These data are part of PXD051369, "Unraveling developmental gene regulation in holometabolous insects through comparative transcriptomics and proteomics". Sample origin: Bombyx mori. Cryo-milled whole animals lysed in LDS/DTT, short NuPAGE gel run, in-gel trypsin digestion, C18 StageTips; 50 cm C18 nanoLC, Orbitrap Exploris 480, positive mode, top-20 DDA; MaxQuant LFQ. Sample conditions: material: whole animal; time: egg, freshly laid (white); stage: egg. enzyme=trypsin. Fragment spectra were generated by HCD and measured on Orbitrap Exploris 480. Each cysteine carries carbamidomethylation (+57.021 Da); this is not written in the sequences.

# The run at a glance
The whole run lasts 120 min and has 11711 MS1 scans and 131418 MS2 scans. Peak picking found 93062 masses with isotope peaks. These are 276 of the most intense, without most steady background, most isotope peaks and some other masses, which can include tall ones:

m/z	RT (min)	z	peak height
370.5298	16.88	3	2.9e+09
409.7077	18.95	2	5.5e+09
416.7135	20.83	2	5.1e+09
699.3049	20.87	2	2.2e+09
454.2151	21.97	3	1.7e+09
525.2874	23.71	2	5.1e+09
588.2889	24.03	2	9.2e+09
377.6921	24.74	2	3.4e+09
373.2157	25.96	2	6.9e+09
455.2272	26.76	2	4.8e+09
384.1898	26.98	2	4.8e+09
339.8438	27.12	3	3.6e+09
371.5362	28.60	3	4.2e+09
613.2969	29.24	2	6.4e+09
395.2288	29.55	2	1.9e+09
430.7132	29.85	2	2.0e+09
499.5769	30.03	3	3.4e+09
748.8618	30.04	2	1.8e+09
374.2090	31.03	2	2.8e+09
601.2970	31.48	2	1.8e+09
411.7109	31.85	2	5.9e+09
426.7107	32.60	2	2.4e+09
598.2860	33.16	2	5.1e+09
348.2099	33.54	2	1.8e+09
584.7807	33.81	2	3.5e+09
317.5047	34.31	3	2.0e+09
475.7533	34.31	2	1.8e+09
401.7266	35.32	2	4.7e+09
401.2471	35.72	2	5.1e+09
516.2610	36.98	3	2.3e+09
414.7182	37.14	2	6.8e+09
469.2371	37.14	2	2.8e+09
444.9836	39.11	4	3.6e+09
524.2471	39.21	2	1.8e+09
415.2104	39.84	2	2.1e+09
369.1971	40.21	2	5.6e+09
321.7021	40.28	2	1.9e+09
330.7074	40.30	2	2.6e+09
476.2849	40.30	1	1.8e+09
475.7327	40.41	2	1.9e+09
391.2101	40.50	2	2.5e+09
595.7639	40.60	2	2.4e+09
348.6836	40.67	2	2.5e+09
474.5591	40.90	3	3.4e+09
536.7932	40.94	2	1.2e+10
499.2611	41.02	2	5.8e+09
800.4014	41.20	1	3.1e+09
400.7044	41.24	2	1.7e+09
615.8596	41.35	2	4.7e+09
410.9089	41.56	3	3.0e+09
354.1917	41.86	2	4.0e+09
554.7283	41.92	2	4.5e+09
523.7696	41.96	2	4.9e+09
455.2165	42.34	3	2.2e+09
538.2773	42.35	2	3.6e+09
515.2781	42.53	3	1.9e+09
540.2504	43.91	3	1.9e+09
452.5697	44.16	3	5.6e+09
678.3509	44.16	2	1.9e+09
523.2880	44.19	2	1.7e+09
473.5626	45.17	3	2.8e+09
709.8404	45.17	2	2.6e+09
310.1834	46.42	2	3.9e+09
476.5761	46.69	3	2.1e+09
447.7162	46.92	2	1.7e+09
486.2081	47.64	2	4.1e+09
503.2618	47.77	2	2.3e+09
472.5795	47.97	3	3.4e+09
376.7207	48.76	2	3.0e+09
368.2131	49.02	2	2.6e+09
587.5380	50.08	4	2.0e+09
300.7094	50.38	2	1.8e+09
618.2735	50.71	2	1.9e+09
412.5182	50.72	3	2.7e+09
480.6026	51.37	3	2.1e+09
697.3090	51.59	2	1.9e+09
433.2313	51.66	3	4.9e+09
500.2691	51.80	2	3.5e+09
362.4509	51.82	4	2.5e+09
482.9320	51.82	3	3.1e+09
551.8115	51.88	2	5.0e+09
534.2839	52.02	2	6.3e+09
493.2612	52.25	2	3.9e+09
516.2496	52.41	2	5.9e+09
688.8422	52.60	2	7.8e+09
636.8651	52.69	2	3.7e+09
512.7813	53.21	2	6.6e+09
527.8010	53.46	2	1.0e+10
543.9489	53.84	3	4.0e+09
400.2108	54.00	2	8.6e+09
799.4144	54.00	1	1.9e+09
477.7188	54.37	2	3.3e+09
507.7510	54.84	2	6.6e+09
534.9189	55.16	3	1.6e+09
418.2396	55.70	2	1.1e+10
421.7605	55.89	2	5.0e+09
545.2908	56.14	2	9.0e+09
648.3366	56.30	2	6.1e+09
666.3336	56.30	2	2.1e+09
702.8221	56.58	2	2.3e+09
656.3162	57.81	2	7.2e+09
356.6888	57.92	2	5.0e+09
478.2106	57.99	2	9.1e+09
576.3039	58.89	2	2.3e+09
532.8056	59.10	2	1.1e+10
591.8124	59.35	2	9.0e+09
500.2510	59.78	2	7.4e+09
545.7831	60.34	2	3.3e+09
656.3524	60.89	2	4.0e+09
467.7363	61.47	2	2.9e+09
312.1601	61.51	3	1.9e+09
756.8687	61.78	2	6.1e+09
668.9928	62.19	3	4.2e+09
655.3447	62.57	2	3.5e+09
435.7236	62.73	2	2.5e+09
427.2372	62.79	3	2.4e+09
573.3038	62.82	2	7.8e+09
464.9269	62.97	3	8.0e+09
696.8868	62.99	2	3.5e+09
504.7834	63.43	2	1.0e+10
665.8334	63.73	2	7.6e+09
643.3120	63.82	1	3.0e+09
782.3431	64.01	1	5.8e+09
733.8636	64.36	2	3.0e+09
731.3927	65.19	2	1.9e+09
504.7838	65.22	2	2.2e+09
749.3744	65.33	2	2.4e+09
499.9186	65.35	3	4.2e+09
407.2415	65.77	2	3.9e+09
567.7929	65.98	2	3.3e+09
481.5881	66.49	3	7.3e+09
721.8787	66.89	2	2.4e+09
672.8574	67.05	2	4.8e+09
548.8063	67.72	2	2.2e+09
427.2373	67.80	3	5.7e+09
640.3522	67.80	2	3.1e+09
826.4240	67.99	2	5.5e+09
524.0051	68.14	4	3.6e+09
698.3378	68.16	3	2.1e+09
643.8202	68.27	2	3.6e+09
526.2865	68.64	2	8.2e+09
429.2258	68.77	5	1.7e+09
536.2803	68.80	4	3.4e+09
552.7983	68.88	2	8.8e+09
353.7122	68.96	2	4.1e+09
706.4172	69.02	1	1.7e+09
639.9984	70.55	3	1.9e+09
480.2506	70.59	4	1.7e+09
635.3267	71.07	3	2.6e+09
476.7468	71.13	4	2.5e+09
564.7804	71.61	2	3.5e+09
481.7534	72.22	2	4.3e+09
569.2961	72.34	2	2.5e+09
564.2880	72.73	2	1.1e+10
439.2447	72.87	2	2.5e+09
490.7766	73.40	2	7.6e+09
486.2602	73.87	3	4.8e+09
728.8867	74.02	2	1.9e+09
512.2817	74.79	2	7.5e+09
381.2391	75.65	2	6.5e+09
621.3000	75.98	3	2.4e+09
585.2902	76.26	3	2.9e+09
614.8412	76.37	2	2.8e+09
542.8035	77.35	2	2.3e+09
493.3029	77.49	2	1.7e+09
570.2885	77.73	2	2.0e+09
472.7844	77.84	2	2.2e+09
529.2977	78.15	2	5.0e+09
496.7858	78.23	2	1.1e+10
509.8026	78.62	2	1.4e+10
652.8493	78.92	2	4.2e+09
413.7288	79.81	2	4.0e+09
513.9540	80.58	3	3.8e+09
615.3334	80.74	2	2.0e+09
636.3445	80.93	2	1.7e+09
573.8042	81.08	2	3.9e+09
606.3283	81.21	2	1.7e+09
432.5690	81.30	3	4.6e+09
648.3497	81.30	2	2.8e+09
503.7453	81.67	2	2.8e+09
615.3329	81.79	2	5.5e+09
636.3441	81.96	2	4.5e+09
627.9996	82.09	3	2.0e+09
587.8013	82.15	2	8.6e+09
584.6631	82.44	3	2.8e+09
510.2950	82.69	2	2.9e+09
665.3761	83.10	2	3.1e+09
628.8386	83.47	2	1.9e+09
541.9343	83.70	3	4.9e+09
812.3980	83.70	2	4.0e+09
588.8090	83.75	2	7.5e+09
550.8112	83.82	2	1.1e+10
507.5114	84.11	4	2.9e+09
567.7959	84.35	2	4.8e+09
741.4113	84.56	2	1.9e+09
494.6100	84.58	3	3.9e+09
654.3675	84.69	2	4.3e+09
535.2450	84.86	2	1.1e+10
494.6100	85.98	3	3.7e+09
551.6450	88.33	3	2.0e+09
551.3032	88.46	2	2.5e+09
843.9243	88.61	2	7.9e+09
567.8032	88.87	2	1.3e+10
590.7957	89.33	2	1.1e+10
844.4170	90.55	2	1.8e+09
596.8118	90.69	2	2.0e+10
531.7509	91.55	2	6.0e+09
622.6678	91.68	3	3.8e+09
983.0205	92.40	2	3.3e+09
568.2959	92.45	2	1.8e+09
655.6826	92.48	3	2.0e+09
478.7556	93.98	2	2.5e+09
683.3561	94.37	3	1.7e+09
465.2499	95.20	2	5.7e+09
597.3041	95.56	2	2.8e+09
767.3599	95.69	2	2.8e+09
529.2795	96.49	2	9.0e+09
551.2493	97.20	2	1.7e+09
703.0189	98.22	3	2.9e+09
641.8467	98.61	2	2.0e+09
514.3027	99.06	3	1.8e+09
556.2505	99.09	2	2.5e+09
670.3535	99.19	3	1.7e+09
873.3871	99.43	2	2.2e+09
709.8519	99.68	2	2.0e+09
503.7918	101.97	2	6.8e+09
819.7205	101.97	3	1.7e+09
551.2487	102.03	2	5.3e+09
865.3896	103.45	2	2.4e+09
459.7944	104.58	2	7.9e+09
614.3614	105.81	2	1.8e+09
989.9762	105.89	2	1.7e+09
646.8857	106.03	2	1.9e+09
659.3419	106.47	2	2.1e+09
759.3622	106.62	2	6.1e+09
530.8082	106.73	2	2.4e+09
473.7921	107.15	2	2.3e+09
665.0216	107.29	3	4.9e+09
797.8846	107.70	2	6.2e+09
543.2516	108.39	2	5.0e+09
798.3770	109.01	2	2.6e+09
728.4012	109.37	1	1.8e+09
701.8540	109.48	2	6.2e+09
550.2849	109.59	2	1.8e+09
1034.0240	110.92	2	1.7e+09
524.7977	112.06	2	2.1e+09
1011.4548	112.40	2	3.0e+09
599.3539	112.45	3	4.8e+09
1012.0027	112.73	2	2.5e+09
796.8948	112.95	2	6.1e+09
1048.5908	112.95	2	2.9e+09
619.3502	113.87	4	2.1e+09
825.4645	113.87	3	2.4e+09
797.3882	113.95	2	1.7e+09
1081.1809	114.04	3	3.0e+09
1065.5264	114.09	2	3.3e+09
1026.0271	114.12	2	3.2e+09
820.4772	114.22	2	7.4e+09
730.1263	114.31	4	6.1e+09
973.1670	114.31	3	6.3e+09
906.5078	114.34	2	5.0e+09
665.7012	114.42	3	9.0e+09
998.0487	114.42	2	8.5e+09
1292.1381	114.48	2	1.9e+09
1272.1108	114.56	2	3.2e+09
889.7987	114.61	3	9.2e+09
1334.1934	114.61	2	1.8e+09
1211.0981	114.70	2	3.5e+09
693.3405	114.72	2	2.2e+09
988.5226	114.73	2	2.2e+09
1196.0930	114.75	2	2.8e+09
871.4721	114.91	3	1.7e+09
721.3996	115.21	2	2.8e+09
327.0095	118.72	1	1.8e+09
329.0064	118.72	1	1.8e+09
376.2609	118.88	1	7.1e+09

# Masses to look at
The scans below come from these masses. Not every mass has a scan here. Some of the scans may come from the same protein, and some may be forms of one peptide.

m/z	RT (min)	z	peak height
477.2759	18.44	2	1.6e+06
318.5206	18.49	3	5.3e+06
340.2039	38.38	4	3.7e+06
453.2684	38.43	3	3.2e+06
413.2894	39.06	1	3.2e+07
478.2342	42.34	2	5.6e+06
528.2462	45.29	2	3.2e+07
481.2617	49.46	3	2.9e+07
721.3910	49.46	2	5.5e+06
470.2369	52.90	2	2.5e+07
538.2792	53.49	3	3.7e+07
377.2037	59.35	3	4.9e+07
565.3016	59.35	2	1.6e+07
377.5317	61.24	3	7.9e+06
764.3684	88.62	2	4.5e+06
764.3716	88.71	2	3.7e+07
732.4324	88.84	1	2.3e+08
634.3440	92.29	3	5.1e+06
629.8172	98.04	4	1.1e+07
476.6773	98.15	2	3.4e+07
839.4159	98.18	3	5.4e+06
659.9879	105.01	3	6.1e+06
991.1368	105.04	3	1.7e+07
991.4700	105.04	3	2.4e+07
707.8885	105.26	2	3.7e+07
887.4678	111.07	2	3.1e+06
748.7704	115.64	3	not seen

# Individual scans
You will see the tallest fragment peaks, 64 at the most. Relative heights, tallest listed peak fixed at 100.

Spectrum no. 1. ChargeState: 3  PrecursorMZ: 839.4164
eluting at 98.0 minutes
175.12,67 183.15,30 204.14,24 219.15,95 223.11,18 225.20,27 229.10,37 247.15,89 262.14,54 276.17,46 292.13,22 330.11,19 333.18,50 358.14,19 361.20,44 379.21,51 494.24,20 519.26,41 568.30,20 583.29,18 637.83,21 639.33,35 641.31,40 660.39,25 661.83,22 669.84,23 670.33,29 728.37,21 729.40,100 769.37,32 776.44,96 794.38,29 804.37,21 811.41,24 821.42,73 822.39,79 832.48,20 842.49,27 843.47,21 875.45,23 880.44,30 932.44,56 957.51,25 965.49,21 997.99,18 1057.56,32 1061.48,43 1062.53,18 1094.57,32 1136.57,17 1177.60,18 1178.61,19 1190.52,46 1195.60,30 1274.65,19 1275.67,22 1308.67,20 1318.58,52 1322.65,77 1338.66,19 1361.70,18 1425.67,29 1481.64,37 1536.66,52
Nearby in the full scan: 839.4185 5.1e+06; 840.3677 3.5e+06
Peak labels: 262.14 (y2 +DK); 333.18 (y3 +A); 519.26 (y4 +W); 729.40 (y6 +PL); 842.49 (y7 +I); 957.51 (y8 +D); 1094.57 (y9 +H); 1338.66 (y11 +PM[Oxidation]); 669.84 (y11 2+); 1425.67 (y12 +S); 875.45 (y16 2+); 247.15 (b2 +VF); 880.44 (b8); 1177.60 (b11 +PIS); 1274.65 (b12 +P); 637.83 (b12 2+); 1361.70 (y12-CH4SO); 219.15 (a2); 583.29 (int PLWAD); 670.33 (y11 2+ 13C); 1178.61 (b11 13C)
Putative IDs: {"VFFKDEGGPISPM[Oxidation]HDIPLWADK with an M+1 precursor": "good, 85%"}

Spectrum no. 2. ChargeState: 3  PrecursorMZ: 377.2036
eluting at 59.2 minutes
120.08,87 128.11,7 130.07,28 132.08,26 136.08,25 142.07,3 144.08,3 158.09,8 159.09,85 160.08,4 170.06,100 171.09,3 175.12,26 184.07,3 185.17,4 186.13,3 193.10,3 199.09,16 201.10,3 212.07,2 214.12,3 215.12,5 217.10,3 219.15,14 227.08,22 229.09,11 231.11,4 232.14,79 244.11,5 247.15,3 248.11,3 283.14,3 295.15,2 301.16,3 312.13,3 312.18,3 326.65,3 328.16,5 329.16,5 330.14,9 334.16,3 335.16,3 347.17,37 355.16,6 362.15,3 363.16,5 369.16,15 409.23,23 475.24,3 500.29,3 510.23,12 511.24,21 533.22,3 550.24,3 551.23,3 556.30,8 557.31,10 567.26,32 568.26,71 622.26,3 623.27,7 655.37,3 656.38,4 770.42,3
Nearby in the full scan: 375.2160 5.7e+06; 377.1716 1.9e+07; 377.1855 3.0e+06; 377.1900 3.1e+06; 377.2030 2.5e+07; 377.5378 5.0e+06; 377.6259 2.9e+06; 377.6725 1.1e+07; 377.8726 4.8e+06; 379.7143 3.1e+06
Peak labels: 175.12 (y1 +R); 312.18 (y2 +H); 409.23 (y3 +P); 556.30 (y4 +F); 655.37 (y5 +V); 247.15 (b2 +FV); 158.09 (y1-NH3); 295.15 (y2-NH3); 219.15 (a2); 120.08 (immonium F)
Putative IDs: {"FVNNVFPHR": "firm, 99%"}

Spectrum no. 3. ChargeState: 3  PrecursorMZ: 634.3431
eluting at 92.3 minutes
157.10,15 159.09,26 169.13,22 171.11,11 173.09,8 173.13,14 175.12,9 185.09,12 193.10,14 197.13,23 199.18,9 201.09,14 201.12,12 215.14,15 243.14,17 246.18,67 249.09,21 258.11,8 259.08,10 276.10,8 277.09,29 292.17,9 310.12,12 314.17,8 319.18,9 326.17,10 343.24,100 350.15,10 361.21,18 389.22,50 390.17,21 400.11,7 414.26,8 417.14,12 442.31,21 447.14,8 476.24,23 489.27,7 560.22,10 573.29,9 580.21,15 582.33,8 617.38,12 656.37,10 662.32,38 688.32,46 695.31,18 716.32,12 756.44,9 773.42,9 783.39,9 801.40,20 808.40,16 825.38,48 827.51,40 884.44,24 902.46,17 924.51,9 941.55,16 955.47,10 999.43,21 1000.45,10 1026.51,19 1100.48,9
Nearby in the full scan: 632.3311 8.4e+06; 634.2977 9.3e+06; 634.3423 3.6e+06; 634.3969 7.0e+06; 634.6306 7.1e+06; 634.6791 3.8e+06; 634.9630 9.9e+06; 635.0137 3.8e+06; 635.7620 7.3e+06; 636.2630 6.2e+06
Peak labels: 246.18 (y2 +VK); 361.21 (y3 +D); 489.27 (y4 +Q); 617.38 (y5 +K); 827.51 (y7 +PI); 414.26 (y7 2+); 941.55 (y8 +N); 656.37 (y12 2+); 756.44 (y14 2+ +SL); 277.09 (b2 +M[Oxidation]E); 390.17 (b3 +I); 924.51 (y8-NH3); 259.08 (b2-H2O); 326.17 (b3-CH4SO); 783.39 (b8-CH4SO); 249.09 (a2); 258.11 (int GEA); 314.17 (int EAL); 582.33 (int PIKQD)
Putative IDs: {"M[Oxidation]EISLGEALNPIKQDVK": "firm, 99%"}

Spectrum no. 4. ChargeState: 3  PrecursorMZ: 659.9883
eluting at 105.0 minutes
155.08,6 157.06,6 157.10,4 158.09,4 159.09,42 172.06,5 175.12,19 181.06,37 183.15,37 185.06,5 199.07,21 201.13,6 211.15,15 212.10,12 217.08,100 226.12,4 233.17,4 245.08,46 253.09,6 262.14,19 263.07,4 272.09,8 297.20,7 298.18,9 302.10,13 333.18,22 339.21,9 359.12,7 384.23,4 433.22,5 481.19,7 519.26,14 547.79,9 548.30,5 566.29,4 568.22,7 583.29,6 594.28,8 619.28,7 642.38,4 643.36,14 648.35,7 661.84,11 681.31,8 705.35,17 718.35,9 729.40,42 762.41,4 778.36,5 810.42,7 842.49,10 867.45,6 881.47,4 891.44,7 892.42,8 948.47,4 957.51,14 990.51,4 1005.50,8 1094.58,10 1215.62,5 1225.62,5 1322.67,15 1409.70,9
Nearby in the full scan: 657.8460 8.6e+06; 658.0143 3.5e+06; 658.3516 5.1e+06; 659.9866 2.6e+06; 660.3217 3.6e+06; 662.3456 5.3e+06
Peak labels: 262.14 (y2 +DK); 333.18 (y3 +A); 519.26 (y4 +W); 729.40 (y6 +PL); 842.49 (y7 +I); 957.51 (y8 +D); 1094.58 (y9 +H); 547.79 (y9 2+); 1225.62 (y10 +M); 1322.67 (y11 +P); 661.84 (y11 2+); 1409.70 (y12 +S); 705.35 (y12 2+); 810.42 (y14 2+ +PI); 867.45 (y16 2+ +GG); 245.08 (b2 +DE); 302.10 (b3 +G); 359.12 (b4 +G); 217.08 (a2); 155.08 (int GP); 183.15 (int PI-CO); 201.13 (int IS); 211.15 (int PI); 212.10 (int GGP); 253.09 (int HD); 298.18 (int PIS); 481.19 (int PMHD); 583.29 (int PLWAD); 594.28 (int PMHDI); 159.09 (immonium W)
Putative IDs: {"DEGGPISPMHDIPLWADK": "firm, 99%"}

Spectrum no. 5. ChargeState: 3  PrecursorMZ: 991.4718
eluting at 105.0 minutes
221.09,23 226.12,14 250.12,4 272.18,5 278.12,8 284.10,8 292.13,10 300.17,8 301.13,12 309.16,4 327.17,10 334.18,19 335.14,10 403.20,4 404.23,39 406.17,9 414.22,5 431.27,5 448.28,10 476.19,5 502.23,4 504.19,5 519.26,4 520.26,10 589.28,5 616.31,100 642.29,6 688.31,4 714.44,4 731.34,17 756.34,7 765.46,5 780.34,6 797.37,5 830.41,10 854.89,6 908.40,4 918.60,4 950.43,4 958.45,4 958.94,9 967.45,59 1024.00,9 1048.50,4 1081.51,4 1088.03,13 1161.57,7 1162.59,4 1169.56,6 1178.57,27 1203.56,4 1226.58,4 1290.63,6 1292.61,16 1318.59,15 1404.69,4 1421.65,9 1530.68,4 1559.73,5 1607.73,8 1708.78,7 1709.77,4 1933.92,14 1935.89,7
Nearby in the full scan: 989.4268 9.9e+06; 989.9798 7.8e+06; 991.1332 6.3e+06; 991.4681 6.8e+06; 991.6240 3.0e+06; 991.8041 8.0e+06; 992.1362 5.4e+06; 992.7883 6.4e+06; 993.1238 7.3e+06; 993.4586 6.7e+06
Peak labels: 404.23 (y4); 519.26 (y5 +D); 616.31 (y6 +P); 731.34 (y7 +D); 830.41 (y8 +V); 1081.51 (y10 +NH); 1178.57 (y11 +P); 1292.61 (y12 +N); 1421.65 (y13 +E); 1607.73 (y14 +W); 1708.78 (y15 +T); 854.89 (y15 2+); 1024.00 (y18 2+ +LPQ); 1088.03 (y20 2+ +GA); 1169.56 (y21 2+ +Y); 1226.58 (y22 2+ +N); 221.09 (b2 +GY); 334.18 (b3 +I); 520.26 (b4 +W); 797.37 (b6 +NY); 502.23 (y5-NH3); 958.45 (y17-H2O 2+); 958.94 (y17-NH3 2+); 780.34 (b6-NH3); 908.40 (b8-NH3); 226.12 (int PQ); 250.12 (int NY-CO); 272.18 (int IW-CO); 278.12 (int NY); 292.13 (int YGA); 300.17 (int IW); 301.13 (int WN); 309.16 (int PQT-H2O); 327.17 (int PQT); 335.14 (int NYG); 406.17 (int NYGA); 414.22 (int IWN); 642.29 (int PQTWE); 756.34 (int PQTWEN)
Putative IDs: {"GYIWNYGALPQTWENPNHVDPDTGAR with an M+1 precursor": "good, 95%"}

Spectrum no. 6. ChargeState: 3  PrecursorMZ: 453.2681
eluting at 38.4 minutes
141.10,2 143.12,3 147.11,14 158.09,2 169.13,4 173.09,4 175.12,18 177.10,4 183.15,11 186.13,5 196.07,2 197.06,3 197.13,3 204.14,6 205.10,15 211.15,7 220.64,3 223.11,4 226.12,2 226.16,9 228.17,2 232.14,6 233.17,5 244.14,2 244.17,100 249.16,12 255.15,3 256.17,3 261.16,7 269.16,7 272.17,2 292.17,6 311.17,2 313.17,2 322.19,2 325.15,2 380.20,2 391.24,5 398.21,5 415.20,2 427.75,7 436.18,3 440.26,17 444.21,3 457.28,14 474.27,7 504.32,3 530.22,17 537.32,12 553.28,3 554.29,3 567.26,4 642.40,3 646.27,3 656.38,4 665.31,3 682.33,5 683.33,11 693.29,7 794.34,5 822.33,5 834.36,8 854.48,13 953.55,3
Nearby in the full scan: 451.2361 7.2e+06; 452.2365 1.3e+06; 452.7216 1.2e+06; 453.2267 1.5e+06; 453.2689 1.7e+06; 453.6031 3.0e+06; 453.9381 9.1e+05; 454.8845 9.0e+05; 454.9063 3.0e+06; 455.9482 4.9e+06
Peak labels: 147.11 (y1 +K); 261.16 (y2 +N); 457.28 (y4 +PV); 642.40 (y6 +GK); 854.48 (y8 +PD); 427.75 (y8 2+); 953.55 (y9 +V); 504.32 (b4); 249.16 (a2)
Putative IDs: {"LYKVPDGKPVNK": "firm, 99%"}

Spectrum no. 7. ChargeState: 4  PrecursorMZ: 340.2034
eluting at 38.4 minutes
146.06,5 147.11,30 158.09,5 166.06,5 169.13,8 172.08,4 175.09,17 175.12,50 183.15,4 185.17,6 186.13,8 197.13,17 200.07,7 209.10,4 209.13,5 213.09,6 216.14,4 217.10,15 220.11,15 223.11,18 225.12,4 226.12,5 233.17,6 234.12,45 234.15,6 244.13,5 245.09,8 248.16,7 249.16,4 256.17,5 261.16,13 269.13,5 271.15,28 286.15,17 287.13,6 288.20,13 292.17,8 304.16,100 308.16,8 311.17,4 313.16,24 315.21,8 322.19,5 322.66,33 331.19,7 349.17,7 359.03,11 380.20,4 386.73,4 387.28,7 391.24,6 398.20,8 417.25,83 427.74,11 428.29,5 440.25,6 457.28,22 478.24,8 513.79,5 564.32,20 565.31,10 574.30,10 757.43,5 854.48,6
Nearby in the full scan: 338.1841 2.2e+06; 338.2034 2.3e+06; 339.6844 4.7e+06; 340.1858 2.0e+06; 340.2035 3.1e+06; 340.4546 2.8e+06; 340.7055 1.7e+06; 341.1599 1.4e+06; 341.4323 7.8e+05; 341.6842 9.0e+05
The same neutral mass as scan 6, in a different charge state and at about the same time. Recurring here: scan 6's y1, y2, y4, y8 and y8 2+.
Peak labels: 147.11 (y1 +K); 261.16 (y2 +N); 457.28 (y4 +PV); 757.43 (y7 +DGK); 854.48 (y8 +P); 427.74 (y8 2+); 244.13 (y2-NH3); 440.25 (y4-NH3); 249.16 (a2)
Putative IDs: {"LYKVPDGKPVNK": "good, 90%"}

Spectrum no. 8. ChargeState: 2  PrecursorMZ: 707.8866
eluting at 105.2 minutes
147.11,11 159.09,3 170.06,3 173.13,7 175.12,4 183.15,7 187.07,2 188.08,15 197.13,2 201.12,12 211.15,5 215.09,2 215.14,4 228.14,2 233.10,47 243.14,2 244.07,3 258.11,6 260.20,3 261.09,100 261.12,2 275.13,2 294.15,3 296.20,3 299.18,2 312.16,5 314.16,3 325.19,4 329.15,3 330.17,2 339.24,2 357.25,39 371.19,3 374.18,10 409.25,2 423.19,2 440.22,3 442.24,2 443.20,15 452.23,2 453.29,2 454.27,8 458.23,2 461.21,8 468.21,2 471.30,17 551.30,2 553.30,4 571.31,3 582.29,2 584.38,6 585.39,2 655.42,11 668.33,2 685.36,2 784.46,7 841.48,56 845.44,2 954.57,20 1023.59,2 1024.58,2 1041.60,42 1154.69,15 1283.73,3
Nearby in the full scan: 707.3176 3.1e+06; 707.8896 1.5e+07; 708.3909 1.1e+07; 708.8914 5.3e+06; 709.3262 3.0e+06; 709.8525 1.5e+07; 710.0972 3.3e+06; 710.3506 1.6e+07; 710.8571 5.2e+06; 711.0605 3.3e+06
Peak labels: 147.11 (y1 +K); 260.20 (y2 +I); 357.25 (y3 +P); 471.30 (y4 +N); 584.38 (y5 +L); 655.42 (y6 +A); 784.46 (y7 +E); 841.48 (y8 +G); 954.57 (y9 +L); 1041.60 (y10 +S); 1154.69 (y11 +I); 1283.73 (y12 +E); 261.09 (b2 +ME); 374.18 (b3 +I); 461.21 (b4 +S); 339.24 (y3-H2O); 454.27 (y4-NH3); 1023.59 (y10-H2O); 1024.58 (y10-NH3); 443.20 (b4-H2O); 233.10 (a2); 173.13 (int IS-CO); 183.15 (int PI-CO); 187.07 (int GE); 201.12 (int IS); 211.15 (int PI); 215.14 (int EI-CO); 228.14 (int LN); 243.14 (int EI); 258.11 (int GEA); 299.18 (int ALN); 312.16 (int EIS-H2O); 325.19 (int LNP); 330.17 (int EIS); 371.19 (int LGEA)
Putative IDs: {"MEISLGEALNPIK": "firm, 99%"}

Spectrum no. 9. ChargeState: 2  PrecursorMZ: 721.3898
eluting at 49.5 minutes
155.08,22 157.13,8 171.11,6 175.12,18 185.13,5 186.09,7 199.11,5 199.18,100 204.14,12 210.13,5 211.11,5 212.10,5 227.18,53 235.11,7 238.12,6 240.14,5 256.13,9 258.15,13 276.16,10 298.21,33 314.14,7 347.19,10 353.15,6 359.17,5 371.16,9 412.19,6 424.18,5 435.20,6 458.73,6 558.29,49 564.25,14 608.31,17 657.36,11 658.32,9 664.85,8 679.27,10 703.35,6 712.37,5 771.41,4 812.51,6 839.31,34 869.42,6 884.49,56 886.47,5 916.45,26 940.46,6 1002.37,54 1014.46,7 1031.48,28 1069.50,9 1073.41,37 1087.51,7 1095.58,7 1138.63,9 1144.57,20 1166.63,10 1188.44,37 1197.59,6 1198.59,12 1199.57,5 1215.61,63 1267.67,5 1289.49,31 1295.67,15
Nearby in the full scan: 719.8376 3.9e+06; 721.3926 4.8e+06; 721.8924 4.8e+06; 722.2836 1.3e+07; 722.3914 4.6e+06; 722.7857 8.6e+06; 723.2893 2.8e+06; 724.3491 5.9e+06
Peak labels: 276.16 (y2 +EK); 347.19 (y3 +A); 558.29 (y5 +PN); 916.45 (y8 +SRD); 458.73 (y8 2+); 1031.48 (y9 +D); 1144.57 (y10 +I); 1215.61 (y11 +A); 608.31 (y11 2+); 664.85 (y12 2+ +I); 227.18 (b2 +LI); 298.21 (b3 +A); 884.49 (b8); 1095.58 (b10 +PN); 1166.63 (b11 +A); 1295.67 (b12 +E); 258.15 (y2-H2O); 1014.46 (y9-NH3); 1197.59 (y11-H2O); 1198.59 (y11-NH3); 199.18 (a2); 1138.63 (a11); 1267.67 (a12); 157.13 (int IA-CO); 185.13 (int IA); 186.09 (int NA); 212.10 (int PN); 359.17 (int DSR); 412.19 (int PNAE)
Putative IDs: {"LIAIDSRDPNAEK": "firm, 99%"}
Likely also present: GPTDAYCDEMER, charge 2, m/z 722.28; its peaks: 155.08 (b2); 175.12 (y1); 256.13 (b3); 371.16 (b4); 435.20 (y3); 564.25 (y4); 679.27 (y5); 839.31 (y6); 1002.37 (y7); 1073.41 (y8); 1188.44 (y9); 1289.49 (y10)

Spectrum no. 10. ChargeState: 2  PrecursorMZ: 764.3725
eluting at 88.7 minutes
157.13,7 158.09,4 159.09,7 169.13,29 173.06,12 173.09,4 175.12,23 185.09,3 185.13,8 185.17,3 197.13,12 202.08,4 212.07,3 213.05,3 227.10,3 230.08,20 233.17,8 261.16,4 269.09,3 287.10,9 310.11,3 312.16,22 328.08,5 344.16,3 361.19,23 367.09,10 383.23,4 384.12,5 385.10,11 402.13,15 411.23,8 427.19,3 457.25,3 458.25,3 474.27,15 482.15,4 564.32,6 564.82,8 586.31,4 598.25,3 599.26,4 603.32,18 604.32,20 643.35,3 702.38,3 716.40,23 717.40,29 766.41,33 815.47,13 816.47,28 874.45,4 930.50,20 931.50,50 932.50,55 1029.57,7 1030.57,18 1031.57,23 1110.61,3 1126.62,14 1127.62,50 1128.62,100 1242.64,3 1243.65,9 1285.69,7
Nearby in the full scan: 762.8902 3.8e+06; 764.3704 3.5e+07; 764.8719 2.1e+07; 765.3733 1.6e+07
Peak labels: 175.12 (y1 +R); 361.19 (y3 +GE); 474.27 (y4 +I); 603.32 (y5 +E); 716.40 (y6 +I); 815.47 (y7 +V); 930.50 (y8 +D); 1029.57 (y9 +V); 1126.62 (y10 +P); 173.06 (b2 +GD); 287.10 (b3 +N); 402.13 (b4 +D); 598.25 (b6 +PV); 158.09 (y1-NH3); 344.16 (y3-NH3); 457.25 (y4-NH3); 269.09 (b3-H2O); 384.12 (b4-H2O); 385.10 (b4-NH3); 482.15 (b5-NH3); 312.16 (int DPV); 411.23 (int PVDV)
Putative IDs: {"GDNDPVDVIEIGER": "firm, 99%"}

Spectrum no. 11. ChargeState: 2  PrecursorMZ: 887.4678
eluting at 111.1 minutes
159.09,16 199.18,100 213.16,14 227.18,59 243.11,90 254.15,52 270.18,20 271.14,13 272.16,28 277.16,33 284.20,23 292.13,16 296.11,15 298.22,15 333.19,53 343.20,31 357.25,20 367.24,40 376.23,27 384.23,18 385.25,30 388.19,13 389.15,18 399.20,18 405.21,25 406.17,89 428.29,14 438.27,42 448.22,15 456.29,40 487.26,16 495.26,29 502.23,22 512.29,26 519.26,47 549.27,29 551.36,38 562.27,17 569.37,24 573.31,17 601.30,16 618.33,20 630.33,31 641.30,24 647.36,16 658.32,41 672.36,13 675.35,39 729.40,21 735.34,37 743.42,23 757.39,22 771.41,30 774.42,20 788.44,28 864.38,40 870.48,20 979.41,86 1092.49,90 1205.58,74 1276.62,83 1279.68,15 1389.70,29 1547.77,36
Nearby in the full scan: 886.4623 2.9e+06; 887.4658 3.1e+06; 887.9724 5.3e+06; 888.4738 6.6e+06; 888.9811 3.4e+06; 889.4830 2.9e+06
Peak labels: 333.19 (y2 +WK); 448.22 (y3 +D); 549.27 (y4 +T); 735.34 (y6 +GE); 864.38 (y7 +E); 979.41 (y8 +D); 1092.49 (y9 +I); 1205.58 (y10 +L); 1276.62 (y11 +A); 1389.70 (y12 +L); 1547.77 (y14 +GT); 227.18 (b2 +IL); 284.20 (b3 +G); 385.25 (b4 +T); 569.37 (b6 +LA); 367.24 (b4-H2O); 551.36 (b6-H2O); 199.18 (a2); 357.25 (a4); 254.15 (int LGT-H2O); 272.16 (int LGT); 298.22 (int LAL); 343.20 (int GTLA); 159.09 (immonium W)
Putative IDs: {"ILGTLALIDEGETDWK": "firm, 99%"}

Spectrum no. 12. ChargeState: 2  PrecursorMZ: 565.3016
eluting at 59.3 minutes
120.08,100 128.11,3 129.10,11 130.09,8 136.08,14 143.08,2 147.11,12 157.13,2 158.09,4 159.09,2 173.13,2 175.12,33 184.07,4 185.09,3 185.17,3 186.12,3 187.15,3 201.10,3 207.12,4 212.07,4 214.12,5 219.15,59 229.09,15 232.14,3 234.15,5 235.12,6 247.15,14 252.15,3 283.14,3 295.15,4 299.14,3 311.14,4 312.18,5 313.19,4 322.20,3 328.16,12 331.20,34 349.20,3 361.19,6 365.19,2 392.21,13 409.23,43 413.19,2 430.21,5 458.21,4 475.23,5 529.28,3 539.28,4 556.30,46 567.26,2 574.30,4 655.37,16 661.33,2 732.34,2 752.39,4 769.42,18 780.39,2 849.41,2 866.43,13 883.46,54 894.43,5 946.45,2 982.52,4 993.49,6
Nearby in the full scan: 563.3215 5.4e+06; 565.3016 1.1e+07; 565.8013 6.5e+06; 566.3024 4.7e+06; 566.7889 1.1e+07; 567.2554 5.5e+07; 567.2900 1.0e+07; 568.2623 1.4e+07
Same neutral mass as scan 2, in a different charge state and at about the same time. The peaks in common include scan 2's b2, y1, y2, y3, y4 and y5.
Peak labels: 175.12 (y1 +R); 312.18 (y2 +H); 409.23 (y3 +P); 556.30 (y4 +F); 655.37 (y5 +V); 769.42 (y6 +N); 883.46 (y7 +N); 982.52 (y8 +V); 247.15 (b2 +FV); 361.19 (b3 +N); 475.23 (b4 +N); 574.30 (b5 +V); 158.09 (y1-NH3); 295.15 (y2-NH3); 392.21 (y3-NH3); 539.28 (y4-NH3); 752.39 (y6-NH3); 866.43 (y7-NH3); 458.21 (b4-NH3); 219.15 (a2); 186.12 (int VN-CO); 201.10 (int NN-CO); 214.12 (int VN); 229.09 (int NN); 328.16 (int VNN); 120.08 (immonium F)
Putative IDs: {"FVNNVFPHR": "firm, 99%"}

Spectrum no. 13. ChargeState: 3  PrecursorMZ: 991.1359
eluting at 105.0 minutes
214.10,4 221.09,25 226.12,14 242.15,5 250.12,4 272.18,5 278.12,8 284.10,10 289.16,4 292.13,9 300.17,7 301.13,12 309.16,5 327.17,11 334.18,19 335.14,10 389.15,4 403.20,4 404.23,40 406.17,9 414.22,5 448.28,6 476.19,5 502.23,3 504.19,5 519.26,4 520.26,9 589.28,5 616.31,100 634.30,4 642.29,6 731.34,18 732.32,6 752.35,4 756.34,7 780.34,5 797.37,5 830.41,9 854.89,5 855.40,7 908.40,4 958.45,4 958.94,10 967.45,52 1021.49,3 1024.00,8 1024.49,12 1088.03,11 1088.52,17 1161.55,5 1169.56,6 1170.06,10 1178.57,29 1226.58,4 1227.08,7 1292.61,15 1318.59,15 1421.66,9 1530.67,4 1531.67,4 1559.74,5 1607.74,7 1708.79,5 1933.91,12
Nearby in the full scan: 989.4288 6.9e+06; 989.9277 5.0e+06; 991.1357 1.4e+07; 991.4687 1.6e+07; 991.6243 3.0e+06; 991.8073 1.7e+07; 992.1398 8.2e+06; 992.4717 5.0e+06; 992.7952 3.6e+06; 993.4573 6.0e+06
Peak labels: 404.23 (y4); 519.26 (y5 +D); 616.31 (y6 +P); 731.34 (y7 +D); 830.41 (y8 +V); 1178.57 (y11 +PNH); 1292.61 (y12 +N); 1421.66 (y13 +E); 1607.74 (y14 +W); 1708.79 (y15 +T); 854.89 (y15 2+); 1933.91 (y17 +PQ); 1024.00 (y18 2+ +L); 1088.03 (y20 2+ +GA); 1169.56 (y21 2+ +Y); 1226.58 (y22 2+ +N); 221.09 (b2 +GY); 334.18 (b3 +I); 520.26 (b4 +W); 634.30 (b5 +N); 797.37 (b6 +Y); 1227.08 (b21 2+); 502.23 (y5-NH3); 1161.55 (y11-NH3); 958.45 (y17-H2O 2+); 958.94 (y17-NH3 2+); 780.34 (b6-NH3); 908.40 (b8-NH3); 1021.49 (b9-NH3); 226.12 (int PQ); 242.15 (int GAL); 250.12 (int NY-CO); 272.18 (int IW-CO); 278.12 (int NY); 292.13 (int YGA); 300.17 (int IW); 301.13 (int WN); 309.16 (int PQT-H2O); 327.17 (int PQT); 335.14 (int NYG); 406.17 (int NYGA); 414.22 (int IWN); 642.29 (int PQTWE); 756.34 (int PQTWEN); 855.40 (y15 2+ 13C); 1024.49 (y18 2+ 13C); 1170.06 (y21 2+ 13C)
Putative IDs: {"GYIWNYGALPQTWENPNHVDPDTGAR": "firm, 98%"}

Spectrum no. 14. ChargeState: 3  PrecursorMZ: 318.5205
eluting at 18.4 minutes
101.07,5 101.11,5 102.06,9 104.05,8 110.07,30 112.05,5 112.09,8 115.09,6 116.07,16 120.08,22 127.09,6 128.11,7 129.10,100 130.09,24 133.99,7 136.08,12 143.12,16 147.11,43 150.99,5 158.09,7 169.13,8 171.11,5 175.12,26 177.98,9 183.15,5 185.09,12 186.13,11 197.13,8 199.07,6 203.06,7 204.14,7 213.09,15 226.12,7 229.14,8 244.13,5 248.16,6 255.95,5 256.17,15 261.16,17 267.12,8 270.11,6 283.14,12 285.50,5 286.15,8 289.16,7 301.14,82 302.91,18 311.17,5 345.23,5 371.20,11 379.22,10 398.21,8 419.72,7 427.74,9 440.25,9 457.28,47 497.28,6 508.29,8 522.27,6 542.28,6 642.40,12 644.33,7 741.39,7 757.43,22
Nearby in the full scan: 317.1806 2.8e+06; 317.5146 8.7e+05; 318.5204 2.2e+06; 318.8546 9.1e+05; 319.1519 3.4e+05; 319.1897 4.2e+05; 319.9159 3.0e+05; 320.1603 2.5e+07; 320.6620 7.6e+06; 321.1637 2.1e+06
Against scan 6, this peptide measures about 404.24 Da lighter. Recurring here: scan 6's y1, y2, y4, y6 and y8 2+.
Peak labels: 147.11 (y1 +K); 261.16 (y2 +N); 457.28 (y4 +PV); 229.14 (y4 2+); 642.40 (y6 +GK); 757.43 (y7 +D); 379.22 (y7 2+); 427.74 (y8 2+ +P); 285.50 (y8 3+); 197.13 (b2 +VP); 497.28 (b5 +DGK); 129.10 (y1-H2O); 130.09 (y1-NH3); 244.13 (y2-NH3); 440.25 (y4-NH3); 169.13 (a2); 270.11 (int PDG); 311.17 (int PVN); 398.21 (int PDGK); 101.11 (immonium K)
Putative IDs: {"VPDGKPVNK": "firm, 99%"}

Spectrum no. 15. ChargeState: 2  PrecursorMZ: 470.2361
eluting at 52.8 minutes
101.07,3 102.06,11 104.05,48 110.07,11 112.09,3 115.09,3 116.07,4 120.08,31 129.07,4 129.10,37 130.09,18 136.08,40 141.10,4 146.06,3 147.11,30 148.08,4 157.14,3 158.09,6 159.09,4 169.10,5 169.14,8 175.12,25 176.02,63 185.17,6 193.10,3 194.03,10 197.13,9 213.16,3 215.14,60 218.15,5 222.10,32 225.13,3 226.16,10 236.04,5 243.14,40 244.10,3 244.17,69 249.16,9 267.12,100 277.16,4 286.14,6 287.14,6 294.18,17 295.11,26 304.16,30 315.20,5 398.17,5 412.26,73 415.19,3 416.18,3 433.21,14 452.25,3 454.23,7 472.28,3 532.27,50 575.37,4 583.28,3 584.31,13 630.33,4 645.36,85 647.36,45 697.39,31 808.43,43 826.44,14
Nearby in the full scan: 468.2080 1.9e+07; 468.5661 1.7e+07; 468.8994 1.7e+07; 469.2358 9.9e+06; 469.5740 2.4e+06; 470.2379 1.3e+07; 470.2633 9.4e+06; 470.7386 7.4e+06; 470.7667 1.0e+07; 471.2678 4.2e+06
Peak labels: 175.12 (y1 +R); 304.16 (y2 +E); 433.21 (y3 +E); 532.27 (y4 +V); 645.36 (y5 +I); 808.43 (y6 +Y); 295.11 (b2 +MY); 158.09 (y1-NH3); 287.14 (y2-NH3); 415.19 (y3-H2O); 416.18 (y3-NH3); 267.12 (a2); 102.06 (immonium E); 104.05 (immonium M); 112.09 (immonium R-NH3); 136.08 (immonium Y)
Putative IDs: {"MYIVEER": "firm, 99%"}

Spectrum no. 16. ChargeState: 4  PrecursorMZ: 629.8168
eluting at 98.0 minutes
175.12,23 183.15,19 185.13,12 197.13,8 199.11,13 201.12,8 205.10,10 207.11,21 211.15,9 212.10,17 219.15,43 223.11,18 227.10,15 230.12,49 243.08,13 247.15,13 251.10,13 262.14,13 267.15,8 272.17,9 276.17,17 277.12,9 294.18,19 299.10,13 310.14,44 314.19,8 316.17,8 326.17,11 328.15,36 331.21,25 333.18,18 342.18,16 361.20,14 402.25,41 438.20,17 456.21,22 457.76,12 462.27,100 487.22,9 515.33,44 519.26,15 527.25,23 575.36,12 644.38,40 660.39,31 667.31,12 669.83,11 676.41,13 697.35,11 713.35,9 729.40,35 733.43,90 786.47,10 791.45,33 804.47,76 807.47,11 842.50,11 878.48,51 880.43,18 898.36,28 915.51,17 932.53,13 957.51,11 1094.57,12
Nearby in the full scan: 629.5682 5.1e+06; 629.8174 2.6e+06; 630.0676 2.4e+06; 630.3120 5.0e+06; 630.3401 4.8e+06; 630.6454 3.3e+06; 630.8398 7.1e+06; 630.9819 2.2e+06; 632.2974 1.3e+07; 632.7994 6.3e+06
Peak labels: 262.14 (y2 +DK); 333.18 (y3 +A); 519.26 (y4 +W); 729.40 (y6 +PL); 957.51 (y8 +DI); 1094.57 (y9 +H); 669.83 (y11 2+ +PM[Oxidation]); 713.35 (y12 2+ +S); 247.15 (b2 +VF); 880.43 (b8); 219.15 (a2)
Putative IDs: {"VFFKDEGGPISPM[Oxidation]HDIPLWADK with an M+1 precursor": "good, 85%"}

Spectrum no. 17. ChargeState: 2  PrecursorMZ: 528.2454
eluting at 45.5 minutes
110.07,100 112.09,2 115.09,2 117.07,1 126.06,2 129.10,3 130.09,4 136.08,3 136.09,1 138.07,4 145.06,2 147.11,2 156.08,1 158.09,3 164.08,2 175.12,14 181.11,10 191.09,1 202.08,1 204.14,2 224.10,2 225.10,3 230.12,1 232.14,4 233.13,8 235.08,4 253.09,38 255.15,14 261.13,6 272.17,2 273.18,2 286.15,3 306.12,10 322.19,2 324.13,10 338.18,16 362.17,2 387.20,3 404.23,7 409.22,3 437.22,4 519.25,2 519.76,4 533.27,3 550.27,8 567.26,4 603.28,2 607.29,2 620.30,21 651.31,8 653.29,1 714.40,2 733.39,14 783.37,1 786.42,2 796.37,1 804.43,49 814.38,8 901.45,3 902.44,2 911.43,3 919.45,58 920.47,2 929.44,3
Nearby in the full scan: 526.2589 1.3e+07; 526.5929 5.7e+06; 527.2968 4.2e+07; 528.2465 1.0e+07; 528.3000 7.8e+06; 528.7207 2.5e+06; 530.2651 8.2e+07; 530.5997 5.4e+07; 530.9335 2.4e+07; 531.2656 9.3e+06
Peak labels: 175.12 (y1 +R); 338.18 (y2 +Y); 550.27 (y4 +PD); 651.31 (y5 +T); 814.38 (y6 +Y); 911.43 (y7 +P); 145.06 (b2 +GS); 603.28 (b6); 158.09 (y1-NH3); 796.37 (y6-H2O); 224.10 (b3-H2O); 117.07 (a2); 112.09 (immonium R-NH3); 136.08 (immonium Y)
Putative IDs: {"GSPYTPDYR": "good, 90%"}

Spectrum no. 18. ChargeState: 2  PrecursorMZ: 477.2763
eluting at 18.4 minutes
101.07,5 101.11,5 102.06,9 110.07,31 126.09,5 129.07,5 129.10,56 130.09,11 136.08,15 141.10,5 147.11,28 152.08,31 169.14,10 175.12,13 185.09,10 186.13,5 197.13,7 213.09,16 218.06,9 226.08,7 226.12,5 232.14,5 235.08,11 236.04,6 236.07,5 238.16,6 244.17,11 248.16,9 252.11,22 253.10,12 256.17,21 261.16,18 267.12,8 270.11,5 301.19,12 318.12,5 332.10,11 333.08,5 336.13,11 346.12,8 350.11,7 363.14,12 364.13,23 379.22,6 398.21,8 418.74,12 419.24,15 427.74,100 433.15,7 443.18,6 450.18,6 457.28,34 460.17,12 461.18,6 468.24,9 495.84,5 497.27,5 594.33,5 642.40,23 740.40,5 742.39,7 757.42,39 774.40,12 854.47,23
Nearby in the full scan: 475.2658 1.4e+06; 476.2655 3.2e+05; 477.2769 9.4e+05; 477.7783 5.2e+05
Same neutral mass as scan 14, at another charge and at about the same time. Recurring here: scan 14's b5, y1, y2, y4, y6, y7, y7 2+ and y8 2+.
Peak labels: 147.11 (y1 +K); 261.16 (y2 +N); 457.28 (y4 +PV); 642.40 (y6 +GK); 757.42 (y7 +D); 379.22 (y7 2+); 854.47 (y8 +P); 427.74 (y8 2+); 197.13 (b2 +VP); 497.27 (b5 +DGK); 594.33 (b6 +P); 129.10 (y1-H2O); 130.09 (y1-NH3); 740.40 (y7-NH3); 418.74 (y8-H2O 2+); 169.14 (a2); 101.11 (immonium K)
Putative IDs: {"VPDGKPVNK": "firm, 99%"}

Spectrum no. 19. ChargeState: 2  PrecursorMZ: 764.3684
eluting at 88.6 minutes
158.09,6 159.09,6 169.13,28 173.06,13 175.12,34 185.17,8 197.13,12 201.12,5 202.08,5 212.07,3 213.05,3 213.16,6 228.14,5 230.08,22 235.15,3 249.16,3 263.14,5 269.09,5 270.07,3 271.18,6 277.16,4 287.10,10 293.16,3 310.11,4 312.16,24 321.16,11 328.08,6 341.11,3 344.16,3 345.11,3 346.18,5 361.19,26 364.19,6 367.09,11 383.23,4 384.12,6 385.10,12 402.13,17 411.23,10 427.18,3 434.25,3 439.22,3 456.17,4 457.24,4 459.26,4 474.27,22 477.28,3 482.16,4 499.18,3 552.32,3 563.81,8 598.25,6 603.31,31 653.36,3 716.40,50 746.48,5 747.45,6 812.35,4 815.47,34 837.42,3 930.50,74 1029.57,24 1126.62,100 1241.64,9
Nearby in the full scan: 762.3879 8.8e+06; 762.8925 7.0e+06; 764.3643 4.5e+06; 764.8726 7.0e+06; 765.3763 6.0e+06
The same precursor as scan 10 and at about the same time. The peaks in common include that scan's y3, y4, y5, y6, y7, y8, y9 and y10.
Peak labels: 175.12 (y1 +R); 361.19 (y3 +GE); 474.27 (y4 +I); 603.31 (y5 +E); 716.40 (y6 +I); 815.47 (y7 +V); 930.50 (y8 +D); 1029.57 (y9 +V); 1126.62 (y10 +P); 563.81 (y10 2+); 1241.64 (y11 +D); 173.06 (b2 +GD); 287.10 (b3 +N); 402.13 (b4 +D); 499.18 (b5 +P); 598.25 (b6 +V); 812.35 (b8 +DV); 158.09 (y1-NH3); 344.16 (y3-NH3); 457.24 (y4-NH3); 269.09 (b3-H2O); 270.07 (b3-NH3); 384.12 (b4-H2O); 385.10 (b4-NH3); 482.16 (b5-NH3); 169.13 (int PV-CO); 185.17 (int VI-CO); 197.13 (int PV); 202.08 (int DN-CO); 213.16 (int VI); 230.08 (int DN); 312.16 (int DPV); 345.11 (int DND); 411.23 (int PVDV); 427.18 (int DPVD)
Putative IDs: {"GDNDPVDVIEIGER": "good, 90%"}

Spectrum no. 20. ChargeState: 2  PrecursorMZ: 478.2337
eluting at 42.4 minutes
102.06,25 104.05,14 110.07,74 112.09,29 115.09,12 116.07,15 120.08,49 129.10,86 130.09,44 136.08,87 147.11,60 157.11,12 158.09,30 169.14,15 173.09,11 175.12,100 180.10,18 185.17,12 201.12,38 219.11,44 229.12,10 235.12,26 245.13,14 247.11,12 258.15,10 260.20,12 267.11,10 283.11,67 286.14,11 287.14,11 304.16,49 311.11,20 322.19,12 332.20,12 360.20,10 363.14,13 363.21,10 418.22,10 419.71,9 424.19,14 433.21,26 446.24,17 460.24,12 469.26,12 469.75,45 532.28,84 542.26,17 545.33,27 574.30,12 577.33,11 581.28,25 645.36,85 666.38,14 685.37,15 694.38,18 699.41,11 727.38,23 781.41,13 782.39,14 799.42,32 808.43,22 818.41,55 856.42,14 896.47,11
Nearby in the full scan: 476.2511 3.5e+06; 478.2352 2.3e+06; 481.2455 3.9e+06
Against scan 15, the neutral mass is about 16.00 Da heavier. Shared peaks include scan 15's y1, y2, y3, y4, y5 and y6. Moved by the same mass: that scan's b2 to 311.11.
Peak labels: 175.12 (y1 +R); 304.16 (y2 +E); 433.21 (y3 +E); 532.28 (y4 +V); 645.36 (y5 +I); 808.43 (y6 +Y); 311.11 (b2 +M[Oxidation]Y); 424.19 (b3 +I); 157.11 (y1-H2O); 158.09 (y1-NH3); 287.14 (y2-NH3); 247.11 (b2-CH4SO); 360.20 (b3-CH4SO); 283.11 (a2); 446.24 (precursor-CH4SO 2+); 102.06 (immonium E); 104.05 (immonium M); 112.09 (immonium R-NH3); 136.08 (immonium Y)
Putative IDs: {"M[Oxidation]YIVEER": "firm, 99%"}

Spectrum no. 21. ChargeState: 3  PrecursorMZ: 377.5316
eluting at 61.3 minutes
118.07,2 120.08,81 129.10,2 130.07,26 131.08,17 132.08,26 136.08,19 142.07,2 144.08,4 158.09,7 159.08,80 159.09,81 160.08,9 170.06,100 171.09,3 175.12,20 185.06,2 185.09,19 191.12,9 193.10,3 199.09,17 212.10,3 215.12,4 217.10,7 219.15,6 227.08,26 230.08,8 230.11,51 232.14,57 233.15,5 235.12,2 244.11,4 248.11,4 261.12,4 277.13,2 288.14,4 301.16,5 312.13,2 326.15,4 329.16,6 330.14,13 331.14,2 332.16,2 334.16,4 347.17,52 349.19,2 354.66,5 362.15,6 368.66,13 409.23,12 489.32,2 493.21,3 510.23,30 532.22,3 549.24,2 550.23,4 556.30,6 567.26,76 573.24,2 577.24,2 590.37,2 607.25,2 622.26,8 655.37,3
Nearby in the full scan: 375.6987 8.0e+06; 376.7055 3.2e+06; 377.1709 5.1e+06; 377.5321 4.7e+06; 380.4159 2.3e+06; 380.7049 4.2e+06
Peak labels: 175.12 (y1 +R); 409.23 (y3 +PH); 556.30 (y4 +F); 655.37 (y5 +V); 158.09 (y1-NH3); 219.15 (a2); 120.08 (immonium F)
Putative IDs: {"FVN[Deamidated]NVFPHR": "speculative, 15%", "FVNN[Deamidated]VFPHR": "speculative, 10%"}
The site of the modification is ambiguous.

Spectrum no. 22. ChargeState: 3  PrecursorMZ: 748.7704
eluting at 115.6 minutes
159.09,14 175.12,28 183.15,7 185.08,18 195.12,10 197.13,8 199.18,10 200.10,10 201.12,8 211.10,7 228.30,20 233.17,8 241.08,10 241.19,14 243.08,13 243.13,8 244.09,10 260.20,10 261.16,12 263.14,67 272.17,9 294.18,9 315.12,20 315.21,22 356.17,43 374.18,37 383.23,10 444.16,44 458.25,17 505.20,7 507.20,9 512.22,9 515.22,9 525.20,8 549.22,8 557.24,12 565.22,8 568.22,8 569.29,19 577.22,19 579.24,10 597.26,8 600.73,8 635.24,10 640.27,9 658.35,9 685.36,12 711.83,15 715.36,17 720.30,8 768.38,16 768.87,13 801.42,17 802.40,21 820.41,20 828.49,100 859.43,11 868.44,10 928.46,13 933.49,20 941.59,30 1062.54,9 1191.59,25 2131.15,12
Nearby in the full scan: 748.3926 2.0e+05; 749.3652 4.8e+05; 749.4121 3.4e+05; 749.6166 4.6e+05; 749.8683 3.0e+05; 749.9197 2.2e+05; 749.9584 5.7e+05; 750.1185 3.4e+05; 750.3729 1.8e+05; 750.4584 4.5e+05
Peak labels: none made
Putative IDs: unassigned

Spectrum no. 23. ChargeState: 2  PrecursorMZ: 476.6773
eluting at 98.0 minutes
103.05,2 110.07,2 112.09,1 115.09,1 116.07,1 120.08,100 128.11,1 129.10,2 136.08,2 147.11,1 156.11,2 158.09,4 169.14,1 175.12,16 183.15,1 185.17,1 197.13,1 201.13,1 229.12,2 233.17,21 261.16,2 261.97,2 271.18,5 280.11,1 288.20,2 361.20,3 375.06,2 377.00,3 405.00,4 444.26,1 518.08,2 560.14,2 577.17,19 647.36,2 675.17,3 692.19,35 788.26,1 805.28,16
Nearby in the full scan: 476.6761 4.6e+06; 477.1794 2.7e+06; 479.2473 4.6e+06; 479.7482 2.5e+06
Peak labels: none made
Putative IDs: unidentified

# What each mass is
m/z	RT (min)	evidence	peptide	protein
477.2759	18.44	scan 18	VPDGKPVNK	Inorganic pyrophosphatase (A0A8R2AGM7)
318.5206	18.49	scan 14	VPDGKPVNK	Inorganic pyrophosphatase (A0A8R2AGM7)
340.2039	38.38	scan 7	LYKVPDGKPVNK	Inorganic pyrophosphatase (A0A8R2AGM7)
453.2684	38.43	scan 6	LYKVPDGKPVNK	Inorganic pyrophosphatase (A0A8R2AGM7)
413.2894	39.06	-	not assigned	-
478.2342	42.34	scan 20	M[Oxidation]YIVEER	Inorganic pyrophosphatase (A0A8R2AGM7)
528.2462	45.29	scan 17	GSPYTPDYR	Inorganic pyrophosphatase (A0A8R2AGM7)
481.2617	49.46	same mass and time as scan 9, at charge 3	LIAIDSRDPNAEK	Inorganic pyrophosphatase (A0A8R2AGM7)
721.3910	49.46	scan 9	LIAIDSRDPNAEK	Inorganic pyrophosphatase (A0A8R2AGM7)
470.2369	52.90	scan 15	MYIVEER	Inorganic pyrophosphatase (A0A8R2AGM7)
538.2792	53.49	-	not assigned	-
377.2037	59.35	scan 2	FVNNVFPHR	Inorganic pyrophosphatase (A0A8R2AGM7)
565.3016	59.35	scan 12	FVNNVFPHR	Inorganic pyrophosphatase (A0A8R2AGM7)
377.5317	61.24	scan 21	FVN[Deamidated]NVFPHR (only a guess)	Inorganic pyrophosphatase (A0A8R2AGM7), if the peptide is right
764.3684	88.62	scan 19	GDNDPVDVIEIGER	Inorganic pyrophosphatase (A0A8R2AGM7)
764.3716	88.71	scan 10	GDNDPVDVIEIGER	Inorganic pyrophosphatase (A0A8R2AGM7)
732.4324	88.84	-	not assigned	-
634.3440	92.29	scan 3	M[Oxidation]EISLGEALNPIKQDVK	Inorganic pyrophosphatase (A0A8R2AGM7)
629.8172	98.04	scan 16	VFFKDEGGPISPM[Oxidation]HDIPLWADK with an M+1 precursor	Inorganic pyrophosphatase (A0A8R2AGM7)
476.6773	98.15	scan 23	not assigned	-
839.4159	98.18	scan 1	VFFKDEGGPISPM[Oxidation]HDIPLWADK with an M+1 precursor	Inorganic pyrophosphatase (A0A8R2AGM7)
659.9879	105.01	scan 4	DEGGPISPMHDIPLWADK	Inorganic pyrophosphatase (A0A8R2AGM7)
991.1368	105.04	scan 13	GYIWNYGALPQTWENPNHVDPDTGAR	Inorganic pyrophosphatase (A0A8R2AGM7)
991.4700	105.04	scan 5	GYIWNYGALPQTWENPNHVDPDTGAR with an M+1 precursor	Inorganic pyrophosphatase (A0A8R2AGM7)
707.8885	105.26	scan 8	MEISLGEALNPIK	Inorganic pyrophosphatase (A0A8R2AGM7)
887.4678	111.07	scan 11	ILGTLALIDEGETDWK	Inorganic pyrophosphatase (A0A8R2AGM7)
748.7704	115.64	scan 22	not assigned	-

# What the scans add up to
- Scans 1, 2, 3, 4, 5, 6, 7, 8, 9, 10, 11, 12, 13, 14, 15, 16, 17, 18, 19 and 20: 13 peptides of Inorganic pyrophosphatase (A0A8R2AGM7). These scans cover residues 47-84, 103-119, 125-173, 185-213 and 237-248 of its 334 residues. Scan 21 may belong here too.